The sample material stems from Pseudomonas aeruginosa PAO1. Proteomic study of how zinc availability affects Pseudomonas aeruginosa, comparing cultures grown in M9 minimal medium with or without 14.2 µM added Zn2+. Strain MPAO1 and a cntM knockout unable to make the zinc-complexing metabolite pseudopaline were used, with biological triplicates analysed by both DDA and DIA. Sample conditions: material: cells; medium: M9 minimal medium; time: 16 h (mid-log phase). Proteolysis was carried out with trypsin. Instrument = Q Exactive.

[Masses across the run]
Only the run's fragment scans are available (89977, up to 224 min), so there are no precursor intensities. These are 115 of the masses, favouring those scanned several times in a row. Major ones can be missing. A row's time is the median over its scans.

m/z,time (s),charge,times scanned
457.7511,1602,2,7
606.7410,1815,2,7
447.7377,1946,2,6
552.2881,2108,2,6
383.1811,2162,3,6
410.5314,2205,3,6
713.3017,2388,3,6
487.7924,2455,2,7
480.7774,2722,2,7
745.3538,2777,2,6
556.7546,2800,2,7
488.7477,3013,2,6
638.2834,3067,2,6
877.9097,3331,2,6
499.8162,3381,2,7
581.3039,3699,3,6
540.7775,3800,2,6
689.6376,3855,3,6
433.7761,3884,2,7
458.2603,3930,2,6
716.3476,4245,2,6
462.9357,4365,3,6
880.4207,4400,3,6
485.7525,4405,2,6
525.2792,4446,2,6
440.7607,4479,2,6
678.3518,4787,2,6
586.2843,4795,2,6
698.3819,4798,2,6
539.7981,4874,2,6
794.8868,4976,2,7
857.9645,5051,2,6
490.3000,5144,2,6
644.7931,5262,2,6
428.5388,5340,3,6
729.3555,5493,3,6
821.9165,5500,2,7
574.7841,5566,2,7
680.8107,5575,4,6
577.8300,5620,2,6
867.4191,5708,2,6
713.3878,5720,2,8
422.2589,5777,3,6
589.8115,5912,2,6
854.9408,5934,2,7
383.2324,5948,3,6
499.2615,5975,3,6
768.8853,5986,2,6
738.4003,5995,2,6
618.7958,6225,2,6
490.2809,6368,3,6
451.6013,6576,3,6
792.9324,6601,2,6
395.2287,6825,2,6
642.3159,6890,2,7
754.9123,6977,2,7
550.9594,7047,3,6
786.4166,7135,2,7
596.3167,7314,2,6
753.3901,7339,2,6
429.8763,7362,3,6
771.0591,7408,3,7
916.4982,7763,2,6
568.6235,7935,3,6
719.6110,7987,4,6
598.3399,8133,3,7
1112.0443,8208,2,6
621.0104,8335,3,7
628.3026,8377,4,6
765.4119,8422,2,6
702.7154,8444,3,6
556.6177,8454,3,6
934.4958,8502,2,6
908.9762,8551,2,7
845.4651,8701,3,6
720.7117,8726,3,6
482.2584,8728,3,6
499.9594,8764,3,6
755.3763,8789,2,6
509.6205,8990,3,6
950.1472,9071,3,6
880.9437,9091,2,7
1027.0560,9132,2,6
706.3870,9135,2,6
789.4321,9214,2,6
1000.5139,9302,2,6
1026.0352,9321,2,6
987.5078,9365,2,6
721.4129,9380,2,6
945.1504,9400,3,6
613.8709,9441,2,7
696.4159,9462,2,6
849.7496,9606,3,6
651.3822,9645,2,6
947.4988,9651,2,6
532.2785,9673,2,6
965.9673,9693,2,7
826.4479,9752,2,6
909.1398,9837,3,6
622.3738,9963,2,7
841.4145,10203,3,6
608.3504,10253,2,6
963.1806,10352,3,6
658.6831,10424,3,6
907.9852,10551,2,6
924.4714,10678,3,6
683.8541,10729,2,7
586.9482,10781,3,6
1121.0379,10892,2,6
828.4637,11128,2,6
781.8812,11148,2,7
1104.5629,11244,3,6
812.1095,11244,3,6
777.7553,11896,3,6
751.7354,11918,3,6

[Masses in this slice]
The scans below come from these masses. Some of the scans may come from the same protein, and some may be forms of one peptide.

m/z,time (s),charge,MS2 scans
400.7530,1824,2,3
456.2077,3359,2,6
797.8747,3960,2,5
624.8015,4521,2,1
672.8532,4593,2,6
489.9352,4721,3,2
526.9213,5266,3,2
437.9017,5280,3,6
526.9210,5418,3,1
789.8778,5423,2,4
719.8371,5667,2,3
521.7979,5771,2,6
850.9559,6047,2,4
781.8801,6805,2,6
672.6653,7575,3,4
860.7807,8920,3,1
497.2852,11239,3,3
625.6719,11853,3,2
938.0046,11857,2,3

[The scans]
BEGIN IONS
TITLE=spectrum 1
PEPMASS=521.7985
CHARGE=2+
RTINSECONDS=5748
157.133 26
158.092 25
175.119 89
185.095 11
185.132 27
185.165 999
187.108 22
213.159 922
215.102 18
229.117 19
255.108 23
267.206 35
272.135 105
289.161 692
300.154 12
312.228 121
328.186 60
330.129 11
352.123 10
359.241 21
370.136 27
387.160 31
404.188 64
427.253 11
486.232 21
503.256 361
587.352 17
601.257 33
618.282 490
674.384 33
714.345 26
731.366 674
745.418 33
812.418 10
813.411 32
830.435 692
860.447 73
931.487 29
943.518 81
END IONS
Likeliest peptide: VLVLDVDNR
Assignment confidence: 99%
Next best: none in contention
Peak labels:
158.092 y1-NH3
175.119 y1
185.165 a2
187.108 int(DV-CO)
213.159 b2
215.102 int(DV)
229.117 int(LD)
272.135 y2-NH3
289.161 y2
312.228 b3
328.186 int(VLD)
330.129 int(DVD)
387.160 y3-NH3
404.188 y3
427.253 int(VLDV)
486.232 y4-NH3
503.256 y4
601.257 y5-NH3
618.282 y5
714.345 y6-NH3
731.366 y6
812.418 y7-H2O
813.411 y7-NH3
830.435 y7
943.518 y8
Probable co-eluting peptide: LADASLDALR, charge 2, m/z 522.79; its peaks: b3 300.154, y3 359.241, y5 587.352, y6 674.384, y7 745.418, y8 860.447, y9 931.487

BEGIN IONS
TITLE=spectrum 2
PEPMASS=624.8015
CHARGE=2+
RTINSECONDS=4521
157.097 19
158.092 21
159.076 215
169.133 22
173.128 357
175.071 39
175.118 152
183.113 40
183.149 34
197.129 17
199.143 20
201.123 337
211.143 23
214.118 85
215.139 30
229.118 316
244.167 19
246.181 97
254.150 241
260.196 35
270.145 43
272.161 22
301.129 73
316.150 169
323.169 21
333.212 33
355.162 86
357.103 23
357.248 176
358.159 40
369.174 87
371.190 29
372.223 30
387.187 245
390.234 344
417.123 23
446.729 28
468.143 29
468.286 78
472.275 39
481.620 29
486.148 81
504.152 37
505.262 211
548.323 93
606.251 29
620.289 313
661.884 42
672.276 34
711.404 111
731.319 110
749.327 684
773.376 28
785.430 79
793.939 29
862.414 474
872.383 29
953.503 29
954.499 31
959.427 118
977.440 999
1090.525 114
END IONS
Likeliest peptide: ASIDIEDDGSVK
Assignment confidence: 99%
Next best: none in contention
Peak labels:
159.076 b2
173.128 int(SI-CO)
183.113 int(SI-H2O)
201.123 int(SI)
229.118 int(ID)
244.167 a3
246.181 y2
254.150 b3-H2O
272.161 b3
316.150 int(SID)
333.212 y3
358.159 int(DIE)
369.174 b4-H2O
372.223 y4-H2O
387.187 b4
390.234 y4
417.123 int(EDDG)
505.262 y5
620.289 y6
731.319 y7-H2O
749.327 y7
862.414 y8
959.427 y9-H2O
977.440 y9
1090.525 y10

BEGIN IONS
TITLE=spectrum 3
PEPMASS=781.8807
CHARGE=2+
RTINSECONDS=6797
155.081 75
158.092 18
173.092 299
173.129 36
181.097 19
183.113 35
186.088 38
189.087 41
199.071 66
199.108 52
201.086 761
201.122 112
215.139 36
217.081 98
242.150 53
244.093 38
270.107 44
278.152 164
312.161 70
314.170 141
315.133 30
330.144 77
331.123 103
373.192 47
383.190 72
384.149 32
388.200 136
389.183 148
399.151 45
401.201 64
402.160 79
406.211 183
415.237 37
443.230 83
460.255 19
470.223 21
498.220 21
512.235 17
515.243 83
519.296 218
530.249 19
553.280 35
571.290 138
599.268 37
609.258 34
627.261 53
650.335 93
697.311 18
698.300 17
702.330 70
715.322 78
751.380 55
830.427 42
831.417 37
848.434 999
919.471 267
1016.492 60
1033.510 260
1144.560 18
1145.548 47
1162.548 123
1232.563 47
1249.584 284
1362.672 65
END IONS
Likeliest peptide: AELSENAPTMLQMK
Assignment confidence: 99%
Next best: none in contention
Peak labels:
158.092 int(NA-CO)
173.092 a2
173.129 int(LS-CO)
181.097 int(PT-H2O)
183.113 int(LS-H2O)
186.088 int(NA)
189.087 int(SE-CO)
199.071 int(SE-H2O)
199.108 int(PT)
201.086 b2
201.122 int(LS)
217.081 int(SE)
242.150 int(LQ)
244.093 int(EN)
278.152 y2
314.170 b3
331.123 int(SEN)
373.192 int(MLQ)
383.190 b4-H2O
388.200 y3-H2O
389.183 y3-NH3
401.201 b4
402.160 int(SENA)
406.211 y3
443.230 int(PTML)
512.235 b5-H2O
519.296 y4
530.249 b5
571.290 int(PTMLQ)
627.261 b6-NH3
650.335 y5
697.311 b7-H2O
698.300 b7-NH3
702.330 int(PTMLQM)
715.322 b7
751.380 y6
830.427 y7-H2O
848.434 y7
919.471 y8
1016.492 y9-NH3
1033.510 y9
1162.548 y10
1232.563 y11-NH3
1249.584 y11
1362.672 y12

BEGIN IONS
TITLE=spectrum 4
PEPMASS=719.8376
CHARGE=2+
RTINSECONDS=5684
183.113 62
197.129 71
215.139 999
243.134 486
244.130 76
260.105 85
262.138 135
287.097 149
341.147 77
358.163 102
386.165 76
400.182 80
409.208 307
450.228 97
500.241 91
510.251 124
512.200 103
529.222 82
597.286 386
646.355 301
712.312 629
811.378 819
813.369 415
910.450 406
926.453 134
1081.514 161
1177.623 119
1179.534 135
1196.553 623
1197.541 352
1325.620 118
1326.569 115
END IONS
Likeliest peptide: LEDGNVVDSTFDK
Assignment confidence: 99%
Next best: none in contention
Peak labels:
215.139 a2
243.134 b2
244.130 y2-H2O
262.138 y2
287.097 int(DGN)
358.163 b3
386.165 int(DGNV)
409.208 y3
510.251 y4
512.200 b5-NH3
529.222 b5
597.286 y5
712.312 y6
811.378 y7
910.450 y8
1081.514 y10
1196.553 y11

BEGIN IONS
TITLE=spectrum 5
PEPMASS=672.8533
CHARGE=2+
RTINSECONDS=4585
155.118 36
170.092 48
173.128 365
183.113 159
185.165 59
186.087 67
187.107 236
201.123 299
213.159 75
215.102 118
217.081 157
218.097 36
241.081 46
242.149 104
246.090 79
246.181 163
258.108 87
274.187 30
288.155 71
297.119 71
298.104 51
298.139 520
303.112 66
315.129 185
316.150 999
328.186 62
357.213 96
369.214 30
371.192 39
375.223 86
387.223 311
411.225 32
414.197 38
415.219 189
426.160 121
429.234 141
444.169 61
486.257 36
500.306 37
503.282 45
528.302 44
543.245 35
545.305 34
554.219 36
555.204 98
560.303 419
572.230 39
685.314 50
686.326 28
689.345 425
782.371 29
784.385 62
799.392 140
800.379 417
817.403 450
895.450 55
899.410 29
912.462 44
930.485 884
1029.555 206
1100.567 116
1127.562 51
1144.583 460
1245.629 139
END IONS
Likeliest peptide: VTDVLQEGQEVK
Assignment confidence: 99%
Next best: none in contention
Peak labels:
173.128 a2
183.113 b2-H2O
185.165 int(VL-CO)
186.087 int(GQ)
187.107 int(DV-CO)
201.123 b2
213.159 int(VL)
215.102 int(DV)
217.081 int(TD)
242.149 int(LQ)
246.181 y2
258.108 int(QE)
288.155 a3
297.119 int(QEG-H2O)
298.139 b3-H2O
315.129 int(QEG)
316.150 b3
328.186 int(DVL)
357.213 y3-H2O
371.192 int(LQE)
375.223 y3
387.223 a4
414.197 int(GQEV)
415.219 b4
429.234 int(TDVL)
444.169 int(EGQE)
486.257 y4-NH3
500.306 a5
503.282 y4
528.302 b5
560.303 y5
689.345 y6
799.392 y7-H2O
800.379 y7-NH3
817.403 y7
930.485 y8
1029.555 y9
1127.562 y10-NH3
1144.583 y10
1245.629 y11

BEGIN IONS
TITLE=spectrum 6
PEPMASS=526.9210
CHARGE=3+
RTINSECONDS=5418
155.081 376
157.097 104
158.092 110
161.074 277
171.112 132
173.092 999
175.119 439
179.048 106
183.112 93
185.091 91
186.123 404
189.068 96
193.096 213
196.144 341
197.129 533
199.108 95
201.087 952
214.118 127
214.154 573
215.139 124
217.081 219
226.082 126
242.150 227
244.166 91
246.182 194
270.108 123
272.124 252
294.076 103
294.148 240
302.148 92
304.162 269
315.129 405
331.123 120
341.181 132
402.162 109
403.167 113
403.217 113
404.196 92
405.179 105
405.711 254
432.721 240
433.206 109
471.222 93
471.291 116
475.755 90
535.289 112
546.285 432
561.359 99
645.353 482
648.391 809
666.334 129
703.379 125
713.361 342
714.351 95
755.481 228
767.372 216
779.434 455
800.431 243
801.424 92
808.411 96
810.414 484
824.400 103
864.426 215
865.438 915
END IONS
Relative to scan 3, the neutral mass is about 15.99 Da heavier. Shared peaks include that scan's b2. Moved by the same mass: that scan's y2 to 294.148, y4 to 535.289, y5 to 666.334, y6 to 767.372, y7 to 864.426.
Likeliest peptide: AELSENAPTMLQM[Oxidation]K
Assignment confidence: 90%
Next best: none in contention
Peak labels:
173.092 a2
201.087 b2
294.148 y2
315.129 int(ENA)
331.123 int(SEN)
402.162 int(SENA)
404.196 y3-H2O
405.179 y3-NH3
432.721 y7^2
471.291 y4-CH4SO
535.289 y4
666.334 y5
703.379 y6-CH4SO
767.372 y6
800.431 y7-CH4SO
864.426 y7

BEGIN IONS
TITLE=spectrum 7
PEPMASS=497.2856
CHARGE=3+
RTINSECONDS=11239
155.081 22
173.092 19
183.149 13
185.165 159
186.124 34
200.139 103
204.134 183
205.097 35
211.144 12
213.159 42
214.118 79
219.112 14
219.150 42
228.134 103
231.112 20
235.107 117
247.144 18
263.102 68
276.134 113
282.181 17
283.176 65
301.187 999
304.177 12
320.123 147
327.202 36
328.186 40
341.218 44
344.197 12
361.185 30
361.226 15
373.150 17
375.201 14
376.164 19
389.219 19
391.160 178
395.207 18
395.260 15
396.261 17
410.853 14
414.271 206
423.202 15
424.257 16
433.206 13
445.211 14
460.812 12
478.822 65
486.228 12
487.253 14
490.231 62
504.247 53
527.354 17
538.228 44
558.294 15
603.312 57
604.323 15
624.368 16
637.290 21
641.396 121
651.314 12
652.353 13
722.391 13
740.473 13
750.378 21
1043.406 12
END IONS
Likeliest peptide: IVDFGAFVNILPGK
Assignment confidence: 99%
Next best: none in contention
Peak labels:
155.081 int(PG)
183.149 int(LP-CO)
185.165 a2
186.124 y2-H2O
200.139 int(NI-CO)
204.134 y2
205.097 int(FG)
211.144 int(LP)
213.159 b2
214.118 int(VN)
219.112 int(AF)
219.150 int(FV-CO)
228.134 int(NI)
235.107 int(DF-CO)
247.144 int(FV)
263.102 int(DF)
276.134 int(FGA)
283.176 y3-H2O
301.187 y3
320.123 int(DFG)
327.202 int(VNI)
328.186 b3
341.218 int(NIL)
361.185 int(FVN)
375.201 int(GAFV)
391.160 int(DFGA)
396.261 y4-H2O
414.271 y4
423.202 int(FGAF)
527.354 y5
603.312 b6
624.368 y6-NH3
641.396 y6
722.391 a7
740.473 y7
750.378 b7

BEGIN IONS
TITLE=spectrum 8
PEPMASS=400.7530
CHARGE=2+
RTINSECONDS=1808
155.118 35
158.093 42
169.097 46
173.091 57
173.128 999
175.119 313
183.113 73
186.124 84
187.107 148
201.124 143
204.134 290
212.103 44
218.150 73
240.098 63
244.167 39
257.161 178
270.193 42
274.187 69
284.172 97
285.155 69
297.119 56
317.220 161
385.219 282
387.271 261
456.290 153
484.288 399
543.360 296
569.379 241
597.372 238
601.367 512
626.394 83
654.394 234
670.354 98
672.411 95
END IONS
Likeliest peptide: IRDVIGK
Assignment confidence: 98%
Next best: none in contention
Peak labels:
186.124 y2-H2O
187.107 y2-NH3
204.134 y2
270.193 b2
317.220 y3
385.219 b3
456.290 a4
484.288 b4
569.379 a5
597.372 b5
626.394 a6
654.394 b6

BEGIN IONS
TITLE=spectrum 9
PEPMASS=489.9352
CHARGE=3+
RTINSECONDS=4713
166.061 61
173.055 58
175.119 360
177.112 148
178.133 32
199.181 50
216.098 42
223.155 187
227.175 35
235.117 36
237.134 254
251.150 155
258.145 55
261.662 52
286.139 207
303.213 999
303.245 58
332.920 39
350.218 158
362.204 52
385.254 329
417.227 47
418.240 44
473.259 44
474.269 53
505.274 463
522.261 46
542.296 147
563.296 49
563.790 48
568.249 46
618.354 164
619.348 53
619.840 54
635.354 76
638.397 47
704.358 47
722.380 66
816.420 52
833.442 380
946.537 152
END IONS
Likeliest peptide: DGLVHISQISDKR
Assignment confidence: 99%
Next best: none in contention
Peak labels:
173.055 b2
175.119 y1
216.098 int(SQ)
223.155 int(HI-CO)
237.134 int(VH)
251.150 int(HI)
258.145 a3
286.139 b3
303.213 y2
350.218 int(LVH)
417.227 y7^2
418.240 y3
473.259 b9-H2O^2
505.274 y4
522.261 b5
542.296 y9^2
618.354 y5
635.354 b6
722.380 b7
816.420 y7-NH3
833.442 y7
946.537 y8

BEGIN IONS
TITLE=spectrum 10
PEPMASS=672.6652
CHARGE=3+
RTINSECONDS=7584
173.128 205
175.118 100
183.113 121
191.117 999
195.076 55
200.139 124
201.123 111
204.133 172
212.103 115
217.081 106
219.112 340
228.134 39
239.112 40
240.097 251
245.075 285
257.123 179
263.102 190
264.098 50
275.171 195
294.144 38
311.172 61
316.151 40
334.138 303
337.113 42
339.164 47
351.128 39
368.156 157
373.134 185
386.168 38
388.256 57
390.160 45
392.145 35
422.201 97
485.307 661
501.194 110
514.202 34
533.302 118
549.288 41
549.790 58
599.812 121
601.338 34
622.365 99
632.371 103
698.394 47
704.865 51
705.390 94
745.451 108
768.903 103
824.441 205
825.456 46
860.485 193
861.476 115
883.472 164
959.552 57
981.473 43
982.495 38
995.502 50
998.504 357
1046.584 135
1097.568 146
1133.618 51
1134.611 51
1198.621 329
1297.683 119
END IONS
Likeliest peptide: AFDEQQVTVDFNHPLAGK
Assignment confidence: 99%
Next best: none in contention
Peak labels:
173.128 int(VT-CO)
183.113 int(VT-H2O)
191.117 a2
200.139 int(QV-CO)
201.123 int(VT)
204.133 y2
217.081 int(DE-CO)
219.112 b2
228.134 int(QV)
245.075 int(DE)
257.123 int(QQ)
263.102 int(FD)
275.171 y3
316.151 int(TVD)
334.138 b3
368.156 int(EQQ-H2O)
373.134 int(DEQ)
386.168 int(EQQ)
388.256 y4
392.145 int(FDE)
485.307 y5
501.194 int(DEQQ)
514.202 int(DFNH)
549.288 y10^2
599.812 y11^2
622.365 y6
704.865 y13-NH3^2
883.472 y8
981.473 y9-NH3
998.504 y9
1097.568 y10
1198.621 y11
1297.683 y12

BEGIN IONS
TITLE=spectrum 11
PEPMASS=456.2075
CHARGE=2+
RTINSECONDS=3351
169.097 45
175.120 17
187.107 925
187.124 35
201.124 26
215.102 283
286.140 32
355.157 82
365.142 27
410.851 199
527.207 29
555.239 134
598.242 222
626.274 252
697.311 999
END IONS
Likeliest peptide: DVAAAEASGV + a sodium ion in place of a proton (+21.982 Da) (site open)
Assignment confidence: 40%
Next best: none in contention
Peak labels:
187.107 a2
215.102 b2
286.140 b3
365.142 int(AAAE[Cation:Na])
555.239 y6
626.274 y7
697.311 y8

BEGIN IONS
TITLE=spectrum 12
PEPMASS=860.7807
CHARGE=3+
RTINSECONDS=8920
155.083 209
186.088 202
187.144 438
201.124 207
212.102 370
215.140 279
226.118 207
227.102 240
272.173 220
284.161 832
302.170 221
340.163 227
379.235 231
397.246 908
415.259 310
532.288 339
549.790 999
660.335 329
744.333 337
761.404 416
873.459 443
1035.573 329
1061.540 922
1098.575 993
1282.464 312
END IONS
Likeliest peptide: TLSILPEQGFGQPNPQNVQIM[Oxidation]PR
Assignment confidence: 90%
Next best: none in contention
Peak labels:
186.088 int(QG)
187.144 a2
201.124 int(LS)
212.102 int(PN)
215.140 b2
226.118 int(QP)
227.102 int(PE)
272.173 y2
284.161 b3-H2O
302.170 b3
340.163 int(QPN)
397.246 b4-H2O
415.259 b4
532.288 y4
549.790 y9^2
873.459 y7
1098.575 y9

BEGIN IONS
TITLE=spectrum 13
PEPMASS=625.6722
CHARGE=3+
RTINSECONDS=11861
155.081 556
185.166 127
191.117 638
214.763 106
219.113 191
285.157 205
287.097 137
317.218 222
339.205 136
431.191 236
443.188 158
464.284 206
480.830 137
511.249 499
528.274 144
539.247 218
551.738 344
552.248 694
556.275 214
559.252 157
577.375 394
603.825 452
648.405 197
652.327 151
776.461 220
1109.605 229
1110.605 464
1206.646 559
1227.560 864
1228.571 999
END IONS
Likeliest peptide: VGDGNLLPGFEQALFGLK
Assignment confidence: 99%
Next best: none in contention
Peak labels:
285.157 int(GNL)
287.097 int(DGN)
317.218 y3
431.191 int(PGFE)
443.188 b5
464.284 y4
528.274 a6
539.247 b6-NH3
556.275 b6
559.252 int(PGFEQ)
577.375 y5
603.825 y11^2
648.405 y6
652.327 b7-NH3
776.461 y7
1109.605 y10
1206.646 y11

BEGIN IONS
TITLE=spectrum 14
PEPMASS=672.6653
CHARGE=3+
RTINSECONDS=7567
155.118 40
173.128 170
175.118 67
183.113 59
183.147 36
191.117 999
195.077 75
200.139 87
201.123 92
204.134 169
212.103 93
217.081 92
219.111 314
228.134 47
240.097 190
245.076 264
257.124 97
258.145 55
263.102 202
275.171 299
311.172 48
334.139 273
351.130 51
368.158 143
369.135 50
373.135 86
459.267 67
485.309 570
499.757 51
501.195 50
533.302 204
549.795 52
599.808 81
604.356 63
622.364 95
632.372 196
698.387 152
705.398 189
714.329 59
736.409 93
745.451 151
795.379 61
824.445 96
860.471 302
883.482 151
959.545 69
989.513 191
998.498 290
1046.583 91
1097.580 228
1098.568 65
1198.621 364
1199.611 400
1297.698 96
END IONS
Same precursor as scan 10 and at about the same time. Recurring here: scan 10's y5, y6, y8, y9, y10, y11, y11^2 and y12.
Likeliest peptide: AFDEQQVTVDFNHPLAGK
Assignment confidence: 99%
Next best: none in contention
Peak labels:
173.128 int(VT-CO)
183.113 int(VT-H2O)
191.117 a2
200.139 int(QV-CO)
201.123 int(VT)
204.134 y2
217.081 int(DE-CO)
219.111 b2
228.134 int(QV)
245.076 int(DE)
257.124 int(QQ)
258.145 y3-NH3
263.102 int(FD)
275.171 y3
334.139 b3
373.135 int(DEQ)
485.309 y5
499.757 y9^2
501.195 int(DEQQ)
599.808 y11^2
622.364 y6
736.409 y7
883.482 y8
998.498 y9
1097.580 y10
1198.621 y11
1297.698 y12

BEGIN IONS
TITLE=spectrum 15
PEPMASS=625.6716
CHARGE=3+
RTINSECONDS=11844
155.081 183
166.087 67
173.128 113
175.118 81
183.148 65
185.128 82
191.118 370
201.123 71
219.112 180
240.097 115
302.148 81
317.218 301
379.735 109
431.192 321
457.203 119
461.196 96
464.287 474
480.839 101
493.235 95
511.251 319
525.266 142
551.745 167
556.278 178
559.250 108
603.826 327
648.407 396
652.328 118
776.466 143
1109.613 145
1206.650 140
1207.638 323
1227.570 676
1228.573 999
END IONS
Same precursor as scan 13 and at about the same time. The peaks in common include scan 13's b6, y3, y4, y6, y7, y11 and y11^2.
Likeliest peptide: VGDGNLLPGFEQALFGLK
Assignment confidence: 90%
Next best: none in contention
Peak labels:
302.148 int(PGF)
317.218 y3
431.192 int(PGFE)
464.287 y4
556.278 b6
559.250 int(PGFEQ)
603.826 y11^2
648.407 y6
652.328 b7-NH3
776.466 y7
1206.650 y11

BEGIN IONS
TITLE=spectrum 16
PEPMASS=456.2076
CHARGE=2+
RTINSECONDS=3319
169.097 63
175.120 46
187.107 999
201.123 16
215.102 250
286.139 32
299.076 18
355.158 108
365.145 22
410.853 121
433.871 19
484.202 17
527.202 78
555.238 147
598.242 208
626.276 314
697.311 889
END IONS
Likeliest peptide: DVAAAEASGV plus a sodium ion in place of a proton (+21.982 Da), site not determined
Assignment confidence: 40%
Next best: none in contention
Peak labels:
187.107 a2
215.102 b2
286.139 b3
365.145 int(AAAE[Cation:Na])
484.202 y5
555.238 y6
626.276 y7
697.311 y8

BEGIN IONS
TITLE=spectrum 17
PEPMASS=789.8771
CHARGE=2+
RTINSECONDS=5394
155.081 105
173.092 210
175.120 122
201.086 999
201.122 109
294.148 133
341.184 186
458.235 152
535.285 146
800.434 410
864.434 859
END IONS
Same neutral mass as scan 6, in a different charge state and at about the same time. The peaks in common include scan 6's b2, y2, y4 and y7.
Likeliest peptide: AELSENAPTMLQM[Oxidation]K
Assignment confidence: 85%
Next best: none in contention
Peak labels:
173.092 a2
201.086 b2
201.122 int(LS)
294.148 y2
535.285 y4
800.434 y7-CH4SO
864.434 y7

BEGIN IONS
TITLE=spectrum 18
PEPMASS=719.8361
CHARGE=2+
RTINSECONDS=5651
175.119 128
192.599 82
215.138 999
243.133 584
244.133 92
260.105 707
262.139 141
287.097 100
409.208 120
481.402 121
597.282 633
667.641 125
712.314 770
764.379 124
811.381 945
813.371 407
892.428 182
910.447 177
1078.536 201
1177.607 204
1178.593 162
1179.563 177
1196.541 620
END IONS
The same precursor as scan 4. Shared peaks include that scan's b2, y2, y3, y5, y6, y7, y8 and y11.
Likeliest peptide: LEDGNVVDSTFDK
Assignment confidence: 99%
Next best: none in contention
Peak labels:
215.138 a2
243.133 b2
262.139 y2
287.097 int(DGN)
409.208 y3
597.282 y5
712.314 y6
811.381 y7
910.447 y8
1196.541 y11

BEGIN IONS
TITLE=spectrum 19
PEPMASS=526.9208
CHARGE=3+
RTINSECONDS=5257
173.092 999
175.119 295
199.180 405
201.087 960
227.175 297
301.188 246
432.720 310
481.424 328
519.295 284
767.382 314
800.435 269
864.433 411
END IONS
Same precursor as scan 6, but 3 min earlier. A modification may sit on another residue here, which would move the fragments between the two sites. Shared peaks include that scan's b2, y6, y7 and y7^2.
Likeliest peptide: AELSENAPTM[Oxidation]LQMK
Assignment confidence: 85%
Next best: none in contention
Peak labels:
173.092 a2
201.087 b2
432.720 y7^2
519.295 y4
767.382 y6
800.435 y7-CH4SO
864.433 y7

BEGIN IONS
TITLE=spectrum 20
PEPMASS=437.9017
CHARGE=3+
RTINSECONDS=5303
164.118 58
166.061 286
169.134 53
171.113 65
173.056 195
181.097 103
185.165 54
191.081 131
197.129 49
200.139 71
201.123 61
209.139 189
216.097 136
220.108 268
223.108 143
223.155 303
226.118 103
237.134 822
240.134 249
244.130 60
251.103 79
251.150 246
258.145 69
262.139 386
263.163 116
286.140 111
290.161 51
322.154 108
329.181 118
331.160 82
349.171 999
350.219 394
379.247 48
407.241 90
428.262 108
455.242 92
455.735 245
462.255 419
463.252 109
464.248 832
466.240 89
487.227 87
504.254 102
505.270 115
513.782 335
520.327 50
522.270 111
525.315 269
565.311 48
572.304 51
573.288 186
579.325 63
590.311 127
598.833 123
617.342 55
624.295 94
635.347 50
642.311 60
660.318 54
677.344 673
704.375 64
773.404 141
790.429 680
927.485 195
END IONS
Relative to scan 9, the neutral mass is about 156.10 Da lighter. Shared peaks include that scan's b2, b3, b5 and b6. Shifted by that mass: scan 9's y3 to 262.139 (y2 here), y4 to 349.171 (y3 here), y5 to 462.255 (y4 here), y7 to 677.344 (y6 here), y8 to 790.429 (y7 here).
Likeliest peptide: DGLVHISQISDK
Assignment confidence: 99%
Next best: none in contention
Peak labels:
171.113 int(GL)
173.056 b2
201.123 int(IS)
209.139 int(VH-CO)
216.097 int(SQ)
223.155 int(HI-CO)
237.134 int(VH)
244.130 y2-H2O
251.150 int(HI)
258.145 a3
262.139 y2
286.140 b3
329.181 int(ISQ)
331.160 y3-H2O
349.171 y3
350.219 int(LVH)
407.241 int(GLVH)
455.242 y8-H2O^2
455.735 y8-NH3^2
462.255 y4
464.248 y8^2
466.240 int(HISQ)
504.254 b5-H2O
505.270 y9-NH3^2
513.782 y9^2
522.270 b5
572.304 y5-H2O
573.288 y5-NH3
590.311 y5
598.833 y11^2
617.342 b6-H2O
635.347 b6
660.318 y6-NH3
677.344 y6
704.375 b7-H2O
773.404 y7-NH3
790.429 y7
927.485 y8

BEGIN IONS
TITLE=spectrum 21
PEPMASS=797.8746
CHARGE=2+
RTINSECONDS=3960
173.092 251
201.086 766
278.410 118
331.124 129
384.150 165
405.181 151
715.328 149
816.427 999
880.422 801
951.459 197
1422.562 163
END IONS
Against scan 3, this peptide measures about 31.99 Da heavier. The peaks in common include scan 3's b2 and b7. Shifted by that mass: that scan's y7 to 880.422, y8 to 951.459.
Likeliest peptide: AELSENAPTM[Oxidation]LQM[Oxidation]K
Assignment confidence: 60%
Next best: none in contention
Peak labels:
173.092 a2
201.086 b2
331.124 int(SEN)
405.181 y3-NH3
715.328 b7
816.427 y7-CH4SO
880.422 y7
951.459 y8

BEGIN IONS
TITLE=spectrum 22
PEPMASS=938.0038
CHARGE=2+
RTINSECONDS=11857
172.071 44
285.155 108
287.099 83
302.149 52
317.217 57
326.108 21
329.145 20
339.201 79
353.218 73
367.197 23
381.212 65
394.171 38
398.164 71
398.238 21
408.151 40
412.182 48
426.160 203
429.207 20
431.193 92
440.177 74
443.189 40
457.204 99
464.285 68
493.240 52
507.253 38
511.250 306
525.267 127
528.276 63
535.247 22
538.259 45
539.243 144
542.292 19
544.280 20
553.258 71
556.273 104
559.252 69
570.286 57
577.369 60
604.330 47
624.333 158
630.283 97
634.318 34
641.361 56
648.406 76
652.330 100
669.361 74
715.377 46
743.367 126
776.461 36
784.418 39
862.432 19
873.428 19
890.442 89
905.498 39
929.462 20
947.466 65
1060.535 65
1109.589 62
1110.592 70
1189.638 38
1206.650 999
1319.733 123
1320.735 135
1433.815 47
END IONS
The same neutral mass as scan 15, in a different charge state and at about the same time. Recurring here: that scan's b6, y3, y4, y6, y7 and y11.
Likeliest peptide: VGDGNLLPGFEQALFGLK
Assignment confidence: 99%
Next best: none in contention
Peak labels:
172.071 int(GN)
285.155 int(GNL)
287.099 int(DGN)
302.149 int(PGF)
317.217 y3
329.145 b4
398.238 int(GNLL)
426.160 b5-NH3
431.193 int(PGFE)
443.189 b5
464.285 y4
528.276 a6
538.259 b6-H2O
539.243 b6-NH3
556.273 b6
559.252 int(PGFEQ)
577.369 y5
630.283 int(PGFEQA)
641.361 a7
648.406 y6
652.330 b7-NH3
669.361 b7
776.461 y7
905.498 y8
1109.589 y10
1110.592 y10 13C
1189.638 y11-NH3
1206.650 y11
1319.733 y12
1320.735 y12 13C

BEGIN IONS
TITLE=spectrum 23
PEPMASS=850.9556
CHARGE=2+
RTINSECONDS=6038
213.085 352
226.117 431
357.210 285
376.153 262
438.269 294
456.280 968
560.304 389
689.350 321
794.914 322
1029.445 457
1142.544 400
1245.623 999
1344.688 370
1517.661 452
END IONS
Relative to scan 5, this peptide measures about 356.20 Da heavier. Recurring here: scan 5's y5, y6 and y11.
Likeliest peptide: IDKVTDVLQEGQEVK
Assignment confidence: 90%
Next best: none in contention
Peak labels:
357.210 b3
438.269 b4-H2O
456.280 b4
560.304 y5
689.350 y6
1245.623 y11
1344.688 y12

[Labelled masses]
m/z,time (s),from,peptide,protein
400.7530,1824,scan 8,IRDVIGK,pnp
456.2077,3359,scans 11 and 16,"DVAAAEASGV and a sodium ion in place of a proton (+21.982 Da), position not fixed by the fragments (only a guess)","pnp, if the peptide is right"
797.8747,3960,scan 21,AELSENAPTM[Oxidation]LQM[Oxidation]K (uncertain),"pnp, if the peptide is right"
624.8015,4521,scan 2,ASIDIEDDGSVK,pnp
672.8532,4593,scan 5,VTDVLQEGQEVK,pnp
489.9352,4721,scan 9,DGLVHISQISDKR,pnp
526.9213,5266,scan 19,AELSENAPTM[Oxidation]LQMK,pnp
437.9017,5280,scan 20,DGLVHISQISDK,pnp
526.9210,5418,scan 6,AELSENAPTMLQM[Oxidation]K,pnp
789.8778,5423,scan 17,AELSENAPTMLQM[Oxidation]K,pnp
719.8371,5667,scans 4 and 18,LEDGNVVDSTFDK,Peptidyl-prolyl cis-trans isomerase (Q9HVM6)
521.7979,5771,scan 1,VLVLDVDNR,pnp
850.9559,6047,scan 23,IDKVTDVLQEGQEVK,pnp
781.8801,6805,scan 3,AELSENAPTMLQMK,pnp
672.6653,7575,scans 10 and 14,AFDEQQVTVDFNHPLAGK,Peptidyl-prolyl cis-trans isomerase (Q9HVM6)
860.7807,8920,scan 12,TLSILPEQGFGQPNPQNVQIM[Oxidation]PR,Peptidyl-prolyl cis-trans isomerase (Q9HVM6)
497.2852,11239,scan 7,IVDFGAFVNILPGK,pnp
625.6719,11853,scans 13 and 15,VGDGNLLPGFEQALFGLK,Peptidyl-prolyl cis-trans isomerase (Q9HVM6)
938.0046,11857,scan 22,VGDGNLLPGFEQALFGLK,Peptidyl-prolyl cis-trans isomerase (Q9HVM6)

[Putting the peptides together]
- Scans 1, 2, 3, 5, 6, 7, 8, 9, 17, 19, 20 and 23: 9 peptides of Polyribonucleotide nucleotidyltransferase (pnp, Q9HV59). These scans cover residues 547-560, 566-572, 586-597 and 633-683 of its 701 residues. Scans 11, 16 and 21 may belong here too.
- Scans 4, 10, 12, 13, 14, 15, 18 and 22: 4 peptides of Peptidyl-prolyl cis-trans isomerase (PA4558, Q9HVM6). These scans cover residues 21-33, 40-57, 63-85 and 115-132 of its 146 residues.